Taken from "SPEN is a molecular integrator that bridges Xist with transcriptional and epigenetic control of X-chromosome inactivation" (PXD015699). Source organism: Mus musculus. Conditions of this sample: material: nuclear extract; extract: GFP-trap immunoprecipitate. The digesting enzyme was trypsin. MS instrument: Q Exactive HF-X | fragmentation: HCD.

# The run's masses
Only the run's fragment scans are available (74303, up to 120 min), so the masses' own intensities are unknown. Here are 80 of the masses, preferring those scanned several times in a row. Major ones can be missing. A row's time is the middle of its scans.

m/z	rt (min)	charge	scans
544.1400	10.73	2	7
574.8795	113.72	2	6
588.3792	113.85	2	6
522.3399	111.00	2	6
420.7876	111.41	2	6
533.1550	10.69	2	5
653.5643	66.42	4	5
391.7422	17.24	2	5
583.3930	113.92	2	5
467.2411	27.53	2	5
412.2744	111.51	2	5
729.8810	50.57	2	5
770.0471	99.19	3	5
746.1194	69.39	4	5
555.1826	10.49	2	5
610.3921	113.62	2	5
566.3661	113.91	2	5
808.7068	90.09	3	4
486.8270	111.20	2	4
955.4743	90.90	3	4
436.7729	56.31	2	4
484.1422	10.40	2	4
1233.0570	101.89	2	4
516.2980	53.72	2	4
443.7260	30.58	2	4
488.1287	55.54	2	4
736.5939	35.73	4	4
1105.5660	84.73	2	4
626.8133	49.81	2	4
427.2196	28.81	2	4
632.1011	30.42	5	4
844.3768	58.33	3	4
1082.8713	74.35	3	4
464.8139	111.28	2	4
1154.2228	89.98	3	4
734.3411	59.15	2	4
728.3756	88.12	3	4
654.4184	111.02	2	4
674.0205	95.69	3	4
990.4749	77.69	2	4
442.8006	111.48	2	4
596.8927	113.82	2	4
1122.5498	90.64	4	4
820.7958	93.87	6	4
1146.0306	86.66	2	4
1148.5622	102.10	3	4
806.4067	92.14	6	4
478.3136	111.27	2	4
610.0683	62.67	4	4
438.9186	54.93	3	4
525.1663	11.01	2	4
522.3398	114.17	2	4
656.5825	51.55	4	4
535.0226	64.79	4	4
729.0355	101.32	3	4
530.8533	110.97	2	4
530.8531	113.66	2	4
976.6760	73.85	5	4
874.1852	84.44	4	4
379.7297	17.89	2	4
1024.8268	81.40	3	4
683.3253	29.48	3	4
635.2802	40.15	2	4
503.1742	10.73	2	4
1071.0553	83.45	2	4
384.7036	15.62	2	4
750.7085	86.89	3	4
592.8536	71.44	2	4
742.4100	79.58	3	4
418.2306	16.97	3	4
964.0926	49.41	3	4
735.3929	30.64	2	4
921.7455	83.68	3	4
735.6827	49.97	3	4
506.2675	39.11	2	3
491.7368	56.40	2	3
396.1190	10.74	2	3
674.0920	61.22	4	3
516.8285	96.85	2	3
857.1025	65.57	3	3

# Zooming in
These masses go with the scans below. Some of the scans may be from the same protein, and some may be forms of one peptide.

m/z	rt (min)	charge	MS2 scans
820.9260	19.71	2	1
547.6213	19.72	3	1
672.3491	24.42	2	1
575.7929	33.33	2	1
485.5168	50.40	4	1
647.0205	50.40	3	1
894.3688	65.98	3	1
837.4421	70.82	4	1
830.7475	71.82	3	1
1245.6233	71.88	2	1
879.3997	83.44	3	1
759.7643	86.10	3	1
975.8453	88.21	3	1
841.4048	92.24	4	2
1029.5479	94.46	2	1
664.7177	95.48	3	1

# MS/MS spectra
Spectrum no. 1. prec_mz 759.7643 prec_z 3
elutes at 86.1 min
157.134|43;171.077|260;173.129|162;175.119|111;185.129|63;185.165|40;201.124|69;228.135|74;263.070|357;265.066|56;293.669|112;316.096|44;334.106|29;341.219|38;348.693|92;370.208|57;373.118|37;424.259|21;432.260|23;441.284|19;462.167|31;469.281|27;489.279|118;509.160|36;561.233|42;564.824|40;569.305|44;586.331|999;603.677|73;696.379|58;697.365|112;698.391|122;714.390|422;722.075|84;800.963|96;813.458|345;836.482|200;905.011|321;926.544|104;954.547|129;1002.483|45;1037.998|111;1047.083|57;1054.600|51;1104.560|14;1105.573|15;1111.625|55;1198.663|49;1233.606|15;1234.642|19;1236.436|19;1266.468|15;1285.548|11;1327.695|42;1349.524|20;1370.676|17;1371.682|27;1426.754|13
Match: LAGQVHAVQALVQLFLERER (confidence 0.90)
Protein: Wings apart-like protein homolog (Wapl, Q65Z40)
Ions assigned: y9-H2O 2+ = 586.33 | y15 2+ = 905.01 | y14 2+ = 836.48 | y16 2+ = 954.55 | y18 3+ = 698.39 | y1 = 175.12 | y13 2+ = 800.96 | y19 3+ = 722.08 | b2 = 185.13 | y18 2+ = 1047.08 | b4 = 370.21 | a2 = 157.13 | LVQ internal = 341.22 | b5 = 469.28 | a5 = 441.28

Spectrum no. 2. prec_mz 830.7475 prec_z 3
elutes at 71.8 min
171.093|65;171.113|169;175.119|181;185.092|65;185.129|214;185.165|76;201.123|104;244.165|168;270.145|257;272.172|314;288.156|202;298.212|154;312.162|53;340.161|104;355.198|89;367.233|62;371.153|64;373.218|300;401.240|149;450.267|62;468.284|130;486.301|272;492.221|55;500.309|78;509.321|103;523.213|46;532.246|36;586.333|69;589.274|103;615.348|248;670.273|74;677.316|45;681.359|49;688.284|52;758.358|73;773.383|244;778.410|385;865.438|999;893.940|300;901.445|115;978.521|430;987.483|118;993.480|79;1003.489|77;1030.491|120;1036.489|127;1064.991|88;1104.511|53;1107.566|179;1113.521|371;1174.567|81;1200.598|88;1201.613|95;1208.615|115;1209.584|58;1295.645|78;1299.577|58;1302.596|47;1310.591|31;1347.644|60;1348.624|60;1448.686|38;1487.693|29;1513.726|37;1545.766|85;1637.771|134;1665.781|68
Match: ALLSTPNGAPDGTSTEISYEITPR (confidence 0.99)
Protein: Bromodomain adjacent to zinc finger domain protein 2A (Baz2a, Q91YE5)
Ions assigned: y7 = 865.44 | y8 = 978.52 | y6 = 778.41 | y2 = 272.17 | y3 = 373.22 | y5 = 615.35 | b2 = 185.13 | y1 = 175.12 | y9 = 1107.57 | b3 = 298.21 | b5-H2O = 468.28 | y10 = 1208.62 | PNGA internal = 340.16 | LS internal = 201.12 | y11 = 1295.65 | y15 = 1665.78 | PDGT internal = 371.15 | b4-H2O = 367.23

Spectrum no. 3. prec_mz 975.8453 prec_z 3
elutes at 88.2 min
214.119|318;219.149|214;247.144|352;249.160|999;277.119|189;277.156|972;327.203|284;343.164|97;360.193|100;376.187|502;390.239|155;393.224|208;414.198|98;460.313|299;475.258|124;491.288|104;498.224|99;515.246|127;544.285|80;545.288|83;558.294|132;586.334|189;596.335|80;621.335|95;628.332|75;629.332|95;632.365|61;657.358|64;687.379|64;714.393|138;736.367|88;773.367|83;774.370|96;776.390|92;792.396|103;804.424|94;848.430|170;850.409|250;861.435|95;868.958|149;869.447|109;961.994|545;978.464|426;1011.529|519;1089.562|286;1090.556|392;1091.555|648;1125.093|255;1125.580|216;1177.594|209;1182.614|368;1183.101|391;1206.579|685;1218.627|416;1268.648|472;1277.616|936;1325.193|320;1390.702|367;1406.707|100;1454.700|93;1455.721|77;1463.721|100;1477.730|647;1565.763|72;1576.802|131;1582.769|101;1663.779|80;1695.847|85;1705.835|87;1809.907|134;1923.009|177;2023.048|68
Match: IYLTADNLVLNLQDESFTRGSDSLIK (confidence 0.99)
Protein: Prohibitin-2 (Phb2, O35129)
Ions assigned: a2 = 249.16 | b2 = 277.16 | y17 2+ = 961.99 | y18 2+ = 1011.53 | y23 2+ = 1268.65 | y21 2+ = 1182.61 | y24 2+ = 1325.19 | y4 = 460.31 | NLV internal = 327.20 | y20 2+ = 1125.09 | y15 2+ = 848.43 | b3 = 390.24 | y16 = 1809.91 | b4 = 491.29 | y14 = 1582.77 | y25 2+ = 1406.71 | ADNL internal = 414.20 | DNL internal = 343.16 | b7-NH3 = 774.37 | y13 = 1454.70 | y15 = 1695.85 | y14-NH3 = 1565.76
Looks chimeric with: VFEVSLADLQNDEVAFR, charge 2, m/z 976.49; its peaks: b2 = 247.14 | b3 = 376.19 | y3 = 393.22 | b4 = 475.26 | y5 = 621.34 | y6 = 736.37 | y7 = 850.41 | b8 = 861.44 | y8 = 978.46 | y9 = 1091.56 | y10 = 1206.58 | y11 = 1277.62 | y12 = 1390.70 | y13 = 1477.73 | y14 = 1576.80 | y15 = 1705.84

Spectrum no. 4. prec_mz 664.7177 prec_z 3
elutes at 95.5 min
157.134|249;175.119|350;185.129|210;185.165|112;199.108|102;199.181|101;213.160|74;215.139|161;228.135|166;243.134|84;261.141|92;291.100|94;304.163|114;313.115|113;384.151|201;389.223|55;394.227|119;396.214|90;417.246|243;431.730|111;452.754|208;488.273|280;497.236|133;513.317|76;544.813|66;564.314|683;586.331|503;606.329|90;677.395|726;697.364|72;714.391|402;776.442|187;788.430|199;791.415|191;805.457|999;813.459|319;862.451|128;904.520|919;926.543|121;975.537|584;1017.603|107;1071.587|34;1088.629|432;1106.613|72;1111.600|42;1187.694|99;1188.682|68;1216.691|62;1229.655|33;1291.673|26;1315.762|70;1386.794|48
Match: LAGQVHAVQALVQLFLER (confidence 0.99)
Protein: Wings apart-like protein homolog (Wapl, Q65Z40)
Ions assigned: y6 = 805.46 | y7 = 904.52 | y5 = 677.40 | y4 = 564.31 | b10 = 975.54 | b11 = 1088.63 | y1 = 175.12 | b10 2+ = 488.27 | a2 = 157.13 | y3 = 417.25 | b2 = 185.13 | b9 2+ = 452.75 | y6-NH3 = 788.43 | b8 = 776.44 | QV internal = 228.14 | LE-CO internal = 215.14 | y6-H2O 2+ = 394.23 | y2 = 304.16 | LV-CO internal = 185.17 | y8 = 1017.60 | b12 = 1187.69 | b6 = 606.33 | LE internal = 243.13 | LV internal = 213.16 | b13 = 1315.76 | b11 2+ = 544.81 | y10 = 1216.69 | y12 = 1386.79 | b11-NH3 = 1071.59

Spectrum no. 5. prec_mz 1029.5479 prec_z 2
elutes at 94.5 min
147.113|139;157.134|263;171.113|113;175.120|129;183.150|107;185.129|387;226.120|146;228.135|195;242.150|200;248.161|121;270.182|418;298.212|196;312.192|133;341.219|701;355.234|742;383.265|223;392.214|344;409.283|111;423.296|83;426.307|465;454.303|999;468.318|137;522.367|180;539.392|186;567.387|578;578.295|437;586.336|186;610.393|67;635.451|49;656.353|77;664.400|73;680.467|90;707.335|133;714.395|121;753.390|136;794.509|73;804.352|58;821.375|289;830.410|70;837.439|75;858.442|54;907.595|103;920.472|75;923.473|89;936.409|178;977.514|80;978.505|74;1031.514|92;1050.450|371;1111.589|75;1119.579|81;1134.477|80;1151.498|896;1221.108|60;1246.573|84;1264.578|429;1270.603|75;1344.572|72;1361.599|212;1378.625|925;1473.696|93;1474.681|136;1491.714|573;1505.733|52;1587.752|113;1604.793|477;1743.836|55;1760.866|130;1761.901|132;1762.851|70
Match: AIIGVLLNLTNDNEWGSTK (confidence 0.99)
Protein: Wings apart-like protein homolog (Wapl, Q65Z40)
Ions assigned: b5 = 454.30 | y12 = 1378.63 | y10 = 1151.50 | b4 = 355.23 | LLN internal = 341.22 | b6 = 567.39 | y13 = 1491.71 | y14 = 1604.79 | a5 = 426.31 | y5 = 578.30 | y11 = 1264.58 | IGV internal = 270.18 | b2 = 185.13 | y9 = 1050.45 | y4 = 392.21 | y7 = 821.38 | a2 = 157.13 | IIGV internal = 383.27 | y12-NH3 = 1361.60 | b3 = 298.21 | LN internal = 228.14 | a6 = 539.39 | y8 = 936.41 | y1 = 147.11 | y13-NH3 = 1474.68 | y6 = 707.34 | y16 = 1760.87 | y2 = 248.16 | IG internal = 171.11 | y14-NH3 = 1587.75 | b9 = 907.60 | y13-H2O = 1473.70 | b7 = 680.47 | y11-H2O = 1246.57 | y10-NH3 = 1134.48 | b8 = 794.51 | y7-NH3 = 804.35 | y16-NH3 = 1743.84

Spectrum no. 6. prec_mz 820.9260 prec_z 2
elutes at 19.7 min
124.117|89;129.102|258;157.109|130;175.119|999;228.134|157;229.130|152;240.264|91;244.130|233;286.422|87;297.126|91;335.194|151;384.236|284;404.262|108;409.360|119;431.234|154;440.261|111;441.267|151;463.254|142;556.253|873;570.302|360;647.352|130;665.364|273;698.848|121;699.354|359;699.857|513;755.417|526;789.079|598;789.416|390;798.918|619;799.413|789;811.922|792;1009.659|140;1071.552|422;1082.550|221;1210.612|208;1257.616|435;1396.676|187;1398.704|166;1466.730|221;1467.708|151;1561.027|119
Match: VQRGESQTPVQGQAR (confidence 0.99)
Protein: Bromodomain adjacent to zinc finger domain protein 2A (Baz2a, Q91YE5)
Ions assigned: y1 = 175.12 | parent-H2O 2+ = 811.92 | y7 = 755.42 | y12 = 1257.62 | y10 = 1071.55 | b5 = 570.30 | b3 = 384.24 | b10 = 1082.55 | b14 = 1466.73 | b11 = 1210.61 | y13-NH3 = 1396.68 | b2 = 228.13 | y4 = 431.23 | y2-NH3 = 229.13 | y1-H2O = 157.11 | y13-NH3 2+ = 698.85

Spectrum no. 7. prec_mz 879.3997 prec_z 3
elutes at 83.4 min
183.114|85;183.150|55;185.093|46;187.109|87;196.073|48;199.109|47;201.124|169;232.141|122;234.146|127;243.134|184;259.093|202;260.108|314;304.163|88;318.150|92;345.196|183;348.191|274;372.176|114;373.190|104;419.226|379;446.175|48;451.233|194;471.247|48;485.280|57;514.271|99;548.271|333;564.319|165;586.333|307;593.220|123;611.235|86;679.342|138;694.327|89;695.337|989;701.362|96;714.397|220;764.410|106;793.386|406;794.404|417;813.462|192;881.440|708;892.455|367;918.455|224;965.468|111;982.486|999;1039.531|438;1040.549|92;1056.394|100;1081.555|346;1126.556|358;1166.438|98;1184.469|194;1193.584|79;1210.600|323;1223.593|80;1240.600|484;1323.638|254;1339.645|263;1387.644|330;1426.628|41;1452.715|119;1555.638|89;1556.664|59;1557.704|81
Match: GSSYSESSEAAQLEEVTSVFEANSK (confidence 0.99)
Protein: Wings apart-like protein homolog (Wapl, Q65Z40)
Ions assigned: y9 = 982.49 | y6 = 695.34 | y8 = 881.44 | y7 = 794.40 | y4 = 419.23 | y10 = 1081.56 | y5 = 548.27 | y11 = 1210.60 | y3 = 348.19 | y12 = 1339.65 | EE internal = 259.09 | b12 = 1184.47 | LE internal = 243.13 | VT internal = 201.12 | y2 = 234.15 | b6-H2O = 593.22 | y13 = 1452.72 | LEE internal = 372.18 | y9-NH3 = 965.47 | b11 = 1056.39 | b15 = 1555.64 | SV internal = 187.11 | b6 = 611.24 | VT-H2O internal = 183.11 | y11-NH3 = 1193.58 | LEEV internal = 471.25

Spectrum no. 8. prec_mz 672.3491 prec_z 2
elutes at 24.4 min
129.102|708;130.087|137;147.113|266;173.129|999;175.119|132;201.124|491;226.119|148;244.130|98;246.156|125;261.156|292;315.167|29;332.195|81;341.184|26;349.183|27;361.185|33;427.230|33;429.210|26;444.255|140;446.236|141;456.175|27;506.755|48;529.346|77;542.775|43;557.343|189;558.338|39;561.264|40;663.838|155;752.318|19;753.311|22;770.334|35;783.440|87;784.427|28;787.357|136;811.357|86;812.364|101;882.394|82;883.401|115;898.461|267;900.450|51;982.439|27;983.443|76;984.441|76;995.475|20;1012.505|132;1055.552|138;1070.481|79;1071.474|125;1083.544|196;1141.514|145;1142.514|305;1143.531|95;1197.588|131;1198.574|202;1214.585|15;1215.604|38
Match: SISRIPEDNANK (confidence 0.99)
Protein: Wings apart-like protein homolog (Wapl, Q65Z40)
Ions assigned: a2 = 173.13 | y1-H2O = 129.10 | b2 = 201.12 | y2 = 261.16 | b8 = 898.46 | y1 = 147.11 | b10 = 1083.54 | b5 = 557.34 | parent-NH3 2+ = 663.84 | y4 = 446.24 | b4 = 444.26 | a10 = 1055.55 | y1-NH3 = 130.09 | y7 = 787.36 | b9 = 1012.51 | b11 = 1197.59 | y2-NH3 = 244.13 | b7 = 783.44 | y3 = 332.20 | a5 = 529.35 | y8 = 900.45 | b9 2+ = 506.76 | y5 = 561.26 | y7-NH3 = 770.33 | b4-NH3 = 427.23 | y3-NH3 = 315.17 | PEDN internal = 456.18 | y4-NH3 = 429.21 | b9-NH3 = 995.48

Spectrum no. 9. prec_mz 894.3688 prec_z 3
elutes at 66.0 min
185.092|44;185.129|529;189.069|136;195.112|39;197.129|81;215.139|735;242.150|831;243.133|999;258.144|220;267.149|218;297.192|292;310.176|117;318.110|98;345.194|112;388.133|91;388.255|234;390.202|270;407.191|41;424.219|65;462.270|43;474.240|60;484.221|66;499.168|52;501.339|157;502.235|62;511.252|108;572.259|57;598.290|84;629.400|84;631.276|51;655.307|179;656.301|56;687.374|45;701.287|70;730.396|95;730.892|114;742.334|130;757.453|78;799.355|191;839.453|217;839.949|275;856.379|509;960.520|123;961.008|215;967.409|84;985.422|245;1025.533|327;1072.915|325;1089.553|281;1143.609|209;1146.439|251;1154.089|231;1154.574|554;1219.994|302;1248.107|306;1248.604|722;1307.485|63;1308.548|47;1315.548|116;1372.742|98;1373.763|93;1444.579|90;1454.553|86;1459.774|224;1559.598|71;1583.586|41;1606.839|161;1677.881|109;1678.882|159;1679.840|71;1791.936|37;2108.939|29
Match: LEFFGFEDHDETGGDEGGSGSSNYK (confidence 0.99)
Protein: Wings apart-like protein homolog (Wapl, Q65Z40)
Ions assigned: b2 = 243.13 | a2 = 215.14 | y9 = 856.38 | y21 2+ = 1072.92 | y23 2+ = 1219.99 | b3 = 390.20 | y22 2+ = 1146.44 | b8 = 985.42 | y8 = 799.36 | y6 = 655.31 | y7 = 742.33 | y2 = 310.18 | y14 = 1315.55 | y4 = 511.25 | y15 = 1444.58 | b8-H2O = 967.41 | y5 = 598.29 | y16 = 1559.60 | y3 = 424.22 | y3-NH3 = 407.19
Looks chimeric with: LAGMEEEELAFSTKEEQQQLLQK, charge 3, m/z 893.78; its peaks: b2 = 185.13 | b3 = 242.15 | y3 = 388.26 | y4 = 501.34 | b5 = 502.24 | y5 = 629.40 | b6 = 631.28 | y6 = 757.45 | y11 = 1372.74 | y12 = 1459.77 | y13 = 1606.84 | y14 = 1677.88

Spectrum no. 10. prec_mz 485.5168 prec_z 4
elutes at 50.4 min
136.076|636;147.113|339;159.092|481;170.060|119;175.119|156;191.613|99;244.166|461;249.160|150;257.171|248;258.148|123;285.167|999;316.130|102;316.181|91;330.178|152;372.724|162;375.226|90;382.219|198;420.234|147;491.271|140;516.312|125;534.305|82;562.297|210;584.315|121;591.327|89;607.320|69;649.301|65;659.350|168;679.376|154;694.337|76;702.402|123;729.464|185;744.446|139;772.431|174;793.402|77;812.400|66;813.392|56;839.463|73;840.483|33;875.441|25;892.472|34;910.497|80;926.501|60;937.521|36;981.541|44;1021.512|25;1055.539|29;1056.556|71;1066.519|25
Match: YLREPLWAAHEVVVEK (confidence 0.99)
Protein: Bromodomain adjacent to zinc finger domain protein 2A (Baz2a, Q91YE5)
Ions assigned: imm(Y) = 136.08 | imm(W) = 159.09 | y1 = 147.11 | b4 = 562.30 | b6 = 772.43 | b5 = 659.35 | b5 2+ = 330.18 | a2 = 249.16 | y7 2+ = 420.23 | y9 2+ = 491.27 | y2-H2O = 258.15 | y6 = 702.40 | y10 2+ = 584.32 | y3 = 375.23 | a4 = 534.31 | y8 = 910.50 | y7 = 839.46 | y9 = 981.54

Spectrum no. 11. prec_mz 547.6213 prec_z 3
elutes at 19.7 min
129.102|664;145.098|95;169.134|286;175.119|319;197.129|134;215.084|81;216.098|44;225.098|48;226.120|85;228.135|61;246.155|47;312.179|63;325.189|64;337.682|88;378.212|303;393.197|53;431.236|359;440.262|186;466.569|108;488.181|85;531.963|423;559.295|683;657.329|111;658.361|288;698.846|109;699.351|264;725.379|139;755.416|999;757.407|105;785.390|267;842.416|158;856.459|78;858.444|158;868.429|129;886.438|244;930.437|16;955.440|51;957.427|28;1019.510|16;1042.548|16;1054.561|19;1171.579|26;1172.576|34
The same neutral mass as scan 6, at another charge and at about the same time. Shared peaks include scan 6's b2, y1, y4 and y7.
Match: VQRGESQTPVQGQAR (confidence 0.99)
Protein: Bromodomain adjacent to zinc finger domain protein 2A (Baz2a, Q91YE5)
Ions assigned: y7 = 755.42 | y5 = 559.30 | y4 = 431.24 | y1 = 175.12 | y7 2+ = 378.21 | y6 = 658.36 | PV-CO internal = 169.13 | b7 = 785.39 | b8 = 886.44 | a8 = 858.44 | PV internal = 197.13 | b8-H2O = 868.43 | b6 = 657.33 | y13-NH3 2+ = 698.85 | y8 = 856.46 | PVQ internal = 325.19 | b2 = 228.14 | b7 2+ = 393.20 | y2 = 246.16 | SQ internal = 216.10

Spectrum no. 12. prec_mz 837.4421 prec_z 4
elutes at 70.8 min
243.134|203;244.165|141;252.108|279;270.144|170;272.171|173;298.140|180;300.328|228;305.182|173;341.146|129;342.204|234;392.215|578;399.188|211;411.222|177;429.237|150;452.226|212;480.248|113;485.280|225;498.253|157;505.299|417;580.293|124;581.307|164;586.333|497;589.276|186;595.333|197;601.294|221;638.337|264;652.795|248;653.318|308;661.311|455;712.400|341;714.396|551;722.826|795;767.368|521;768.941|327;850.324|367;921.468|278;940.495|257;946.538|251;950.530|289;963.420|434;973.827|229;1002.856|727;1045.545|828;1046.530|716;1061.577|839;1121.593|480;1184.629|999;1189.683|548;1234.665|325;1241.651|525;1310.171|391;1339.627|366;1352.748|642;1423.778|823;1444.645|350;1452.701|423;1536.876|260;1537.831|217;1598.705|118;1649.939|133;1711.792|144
Match: VLESVTVHNPENQSYLIAYKDSQLIISSAK (confidence 0.99)
Protein: Wings apart-like protein homolog (Wapl, Q65Z40)
Ions assigned: y21 2+ = 1184.63 | y10 = 1061.58 | y28 3+ = 1045.55 | y13 = 1423.78 | y12 = 1352.75 | y4 = 392.22 | y11 = 1189.68 | y22 2+ = 1241.65 | y11-H2O 2+ = 586.33 | y5 = 505.30 | y23 2+ = 1310.17 | y13 2+ = 712.40 | y14 2+ = 768.94 | y17 2+ = 950.53 | HN internal = 252.11 | y14 = 1536.88 | y25 3+ = 940.50 | b3 = 342.20 | TVHN internal = 452.23 | LE internal = 243.13 | b4-H2O = 411.22 | y3 = 305.18 | b4 = 429.24 | y15 = 1649.94 | NPE internal = 341.15

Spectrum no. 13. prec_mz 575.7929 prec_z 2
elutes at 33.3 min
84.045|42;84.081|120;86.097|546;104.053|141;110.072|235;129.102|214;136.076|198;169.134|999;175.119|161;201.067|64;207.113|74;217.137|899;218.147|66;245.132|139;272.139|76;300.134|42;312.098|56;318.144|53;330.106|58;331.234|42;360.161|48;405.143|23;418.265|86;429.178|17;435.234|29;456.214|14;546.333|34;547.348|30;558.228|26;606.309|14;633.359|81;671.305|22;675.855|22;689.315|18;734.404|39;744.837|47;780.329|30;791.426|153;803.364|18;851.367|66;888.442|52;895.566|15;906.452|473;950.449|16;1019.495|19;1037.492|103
Match: LMDGTSQSLAK (confidence 0.99)
Protein: Wings apart-like protein homolog (Wapl, Q65Z40)
Ions assigned: a2 = 217.14 | imm(L/I) = 86.10 | y9 = 906.45 | y1-H2O = 129.10 | y8 = 791.43 | imm(M) = 104.05 | b2 = 245.13 | imm(K-NH3) = 84.08 | y10 = 1037.49 | y4 = 418.27 | y6 = 633.36 | y2 = 218.15 | y9-H2O = 888.44 | b3 = 360.16 | y3 = 331.23 | imm(Q-NH3) = 84.05 | y7 = 734.40 | MDGT internal = 405.14

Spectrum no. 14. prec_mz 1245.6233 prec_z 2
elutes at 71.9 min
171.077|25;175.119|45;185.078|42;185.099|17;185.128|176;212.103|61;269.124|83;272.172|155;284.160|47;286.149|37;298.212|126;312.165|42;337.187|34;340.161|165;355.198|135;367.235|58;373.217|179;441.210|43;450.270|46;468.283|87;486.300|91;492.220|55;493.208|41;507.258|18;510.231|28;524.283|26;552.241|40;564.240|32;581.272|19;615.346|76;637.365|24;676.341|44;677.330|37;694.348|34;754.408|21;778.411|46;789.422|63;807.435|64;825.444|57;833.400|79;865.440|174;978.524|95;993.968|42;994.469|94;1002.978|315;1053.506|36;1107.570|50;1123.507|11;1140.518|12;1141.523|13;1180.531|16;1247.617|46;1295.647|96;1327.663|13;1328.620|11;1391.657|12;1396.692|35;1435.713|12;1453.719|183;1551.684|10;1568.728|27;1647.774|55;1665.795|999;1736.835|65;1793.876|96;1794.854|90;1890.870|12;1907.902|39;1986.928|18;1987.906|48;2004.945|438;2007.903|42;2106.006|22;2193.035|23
Same neutral mass as scan 2, at another charge and at about the same time. Recurring here: scan 2's y3, y5, y6, y7, y8, y9, y11 and y15.
Match: ALLSTPNGAPDGTSTEISYEITPR (confidence 0.99)
Protein: Bromodomain adjacent to zinc finger domain protein 2A (Baz2a, Q91YE5)
Ions assigned: y15 = 1665.80 | b20 = 2004.95 | y19 2+ = 1002.98 | y13 = 1453.72 | y3 = 373.22 | b2 = 185.13 | y7 = 865.44 | PNGA internal = 340.16 | y2 = 272.17 | b3 = 298.21 | y11 = 1295.65 | y8 = 978.52 | y19-NH3 2+ = 994.47 | b5-H2O = 468.28 | PNG internal = 269.12 | y15 2+ = 833.40 | y5 = 615.35 | y16 = 1736.84 | b9-H2O = 807.44 | PN internal = 212.10 | b4-H2O = 367.24 | b9 = 825.44 | y15-H2O = 1647.77 | y9 = 1107.57 | b20-NH3 = 1987.91 | y6 = 778.41 | y1 = 175.12 | y19-H2O 2+ = 993.97 | PNGAPD internal = 552.24 | y18 = 1907.90 | y20 2+ = 1053.51 | y12 = 1396.69 | y14 = 1568.73 | y21 = 2193.04 | y20 = 2106.01 | b8 = 754.41 | b20-H2O = 1986.93 | y18-NH3 = 1890.87 | y13-H2O = 1435.71

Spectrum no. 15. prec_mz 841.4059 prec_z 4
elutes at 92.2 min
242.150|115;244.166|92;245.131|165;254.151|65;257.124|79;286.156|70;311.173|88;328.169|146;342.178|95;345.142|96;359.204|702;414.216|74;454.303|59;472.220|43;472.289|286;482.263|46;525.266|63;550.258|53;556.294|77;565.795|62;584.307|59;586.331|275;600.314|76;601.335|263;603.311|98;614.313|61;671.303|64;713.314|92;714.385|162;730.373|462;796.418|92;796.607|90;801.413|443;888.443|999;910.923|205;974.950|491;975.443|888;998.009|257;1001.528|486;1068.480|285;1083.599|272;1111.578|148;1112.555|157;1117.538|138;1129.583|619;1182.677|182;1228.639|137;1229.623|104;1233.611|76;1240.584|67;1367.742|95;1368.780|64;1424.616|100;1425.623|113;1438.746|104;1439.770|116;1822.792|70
Match: MPVGDFFEERDTPEGLQWVQLSAEEIPSR (confidence 0.90)
Protein: Bromodomain adjacent to zinc finger domain protein 2A (Baz2a, Q91YE5)
Ions assigned: y8 = 888.44 | y3 = 359.20 | y10 = 1129.58 | b17 2+ = 974.95 | y9 = 1001.53 | y6 = 730.37 | y7 = 801.41 | y4 = 472.29 | y5 = 601.34 | y10-NH3 = 1112.56 | y10-H2O = 1111.58 | b3 = 328.17 | LQ internal = 242.15 | b12 M+1 = 1425.62 | b12 = 1424.62 | y3-NH3 = 342.18 | y10-H2O 2+ = 556.29 | QWV internal = 414.22 | WV internal = 286.16 | PVG internal = 254.15 | PEGLQ internal = 525.27 | y5-NH3 = 584.31

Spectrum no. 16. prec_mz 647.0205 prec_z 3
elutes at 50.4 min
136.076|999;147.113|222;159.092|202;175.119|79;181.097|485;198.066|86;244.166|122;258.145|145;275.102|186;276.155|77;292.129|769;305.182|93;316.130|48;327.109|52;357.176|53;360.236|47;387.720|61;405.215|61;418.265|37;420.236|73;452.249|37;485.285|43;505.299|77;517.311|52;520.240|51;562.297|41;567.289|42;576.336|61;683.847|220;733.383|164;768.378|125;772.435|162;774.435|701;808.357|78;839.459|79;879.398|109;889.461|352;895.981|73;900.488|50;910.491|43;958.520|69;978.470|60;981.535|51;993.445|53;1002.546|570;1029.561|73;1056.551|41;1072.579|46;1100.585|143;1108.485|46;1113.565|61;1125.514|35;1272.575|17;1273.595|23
The same neutral mass as scan 10, in a different charge state and at about the same time. The peaks in common include that scan's b4, b6, y1, y7, y7 2+, y8 and y9.
Match: YLREPLWAAHEVVVEK (confidence 0.99)
Protein: Bromodomain adjacent to zinc finger domain protein 2A (Baz2a, Q91YE5)
Ions assigned: imm(Y) = 136.08 | y1 = 147.11 | b11 2+ = 683.85 | imm(W) = 159.09 | b12 2+ = 733.38 | b6 = 772.44 | y2-H2O = 258.15 | b9 = 1100.59 | y7 = 839.46 | y2 = 276.16 | y7 2+ = 420.24 | b8 = 1029.56 | b7 = 958.52 | y9 = 981.54 | y8 = 910.49 | b4 = 562.30
Looks chimeric with: YQLDPTASISAK, charge 2, m/z 647.34; its peaks: b2 = 292.13 | y3 = 305.18 | b3 = 405.22 | y4 = 418.27 | y5 = 505.30 | b4 = 520.24 | y6 = 576.34 | y8 = 774.44 | y9 = 889.46 | y10 = 1002.55

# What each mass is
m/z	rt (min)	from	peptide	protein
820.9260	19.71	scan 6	VQRGESQTPVQGQAR	Baz2a
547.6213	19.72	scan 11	VQRGESQTPVQGQAR	Baz2a
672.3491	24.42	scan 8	SISRIPEDNANK	Wapl
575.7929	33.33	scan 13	LMDGTSQSLAK	Wapl
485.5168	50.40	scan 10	YLREPLWAAHEVVVEK	Baz2a
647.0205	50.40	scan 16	YLREPLWAAHEVVVEK	Baz2a
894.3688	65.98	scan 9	LEFFGFEDHDETGGDEGGSGSSNYK	Wapl
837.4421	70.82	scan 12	VLESVTVHNPENQSYLIAYKDSQLIISSAK	Wapl
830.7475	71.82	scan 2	ALLSTPNGAPDGTSTEISYEITPR	Baz2a
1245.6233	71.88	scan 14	ALLSTPNGAPDGTSTEISYEITPR	Baz2a
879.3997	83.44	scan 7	GSSYSESSEAAQLEEVTSVFEANSK	Wapl
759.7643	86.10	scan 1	LAGQVHAVQALVQLFLERER	Wapl
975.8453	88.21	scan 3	IYLTADNLVLNLQDESFTRGSDSLIK	Phb2
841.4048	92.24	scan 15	MPVGDFFEERDTPEGLQWVQLSAEEIPSR	Baz2a
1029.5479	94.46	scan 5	AIIGVLLNLTNDNEWGSTK	Wapl
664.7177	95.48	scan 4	LAGQVHAVQALVQLFLER	Wapl

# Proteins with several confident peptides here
- Scans 1, 4, 5, 7, 8, 9, 12 and 13: 8 peptides of Wings apart-like protein homolog (Wapl, Q65Z40). These scans cover residues 94-118, 146-157, 322-332, 434-458, 867-896, 942-960 and 1036-1055 of its 1200 residues.
- Scans 2, 6, 10, 11, 14, 15 and 16: 4 peptides of Bromodomain adjacent to zinc finger domain protein 2A (Baz2a, Q91YE5). These scans cover residues 608-636, 713-727 and 1587-1626 of its 1889 residues.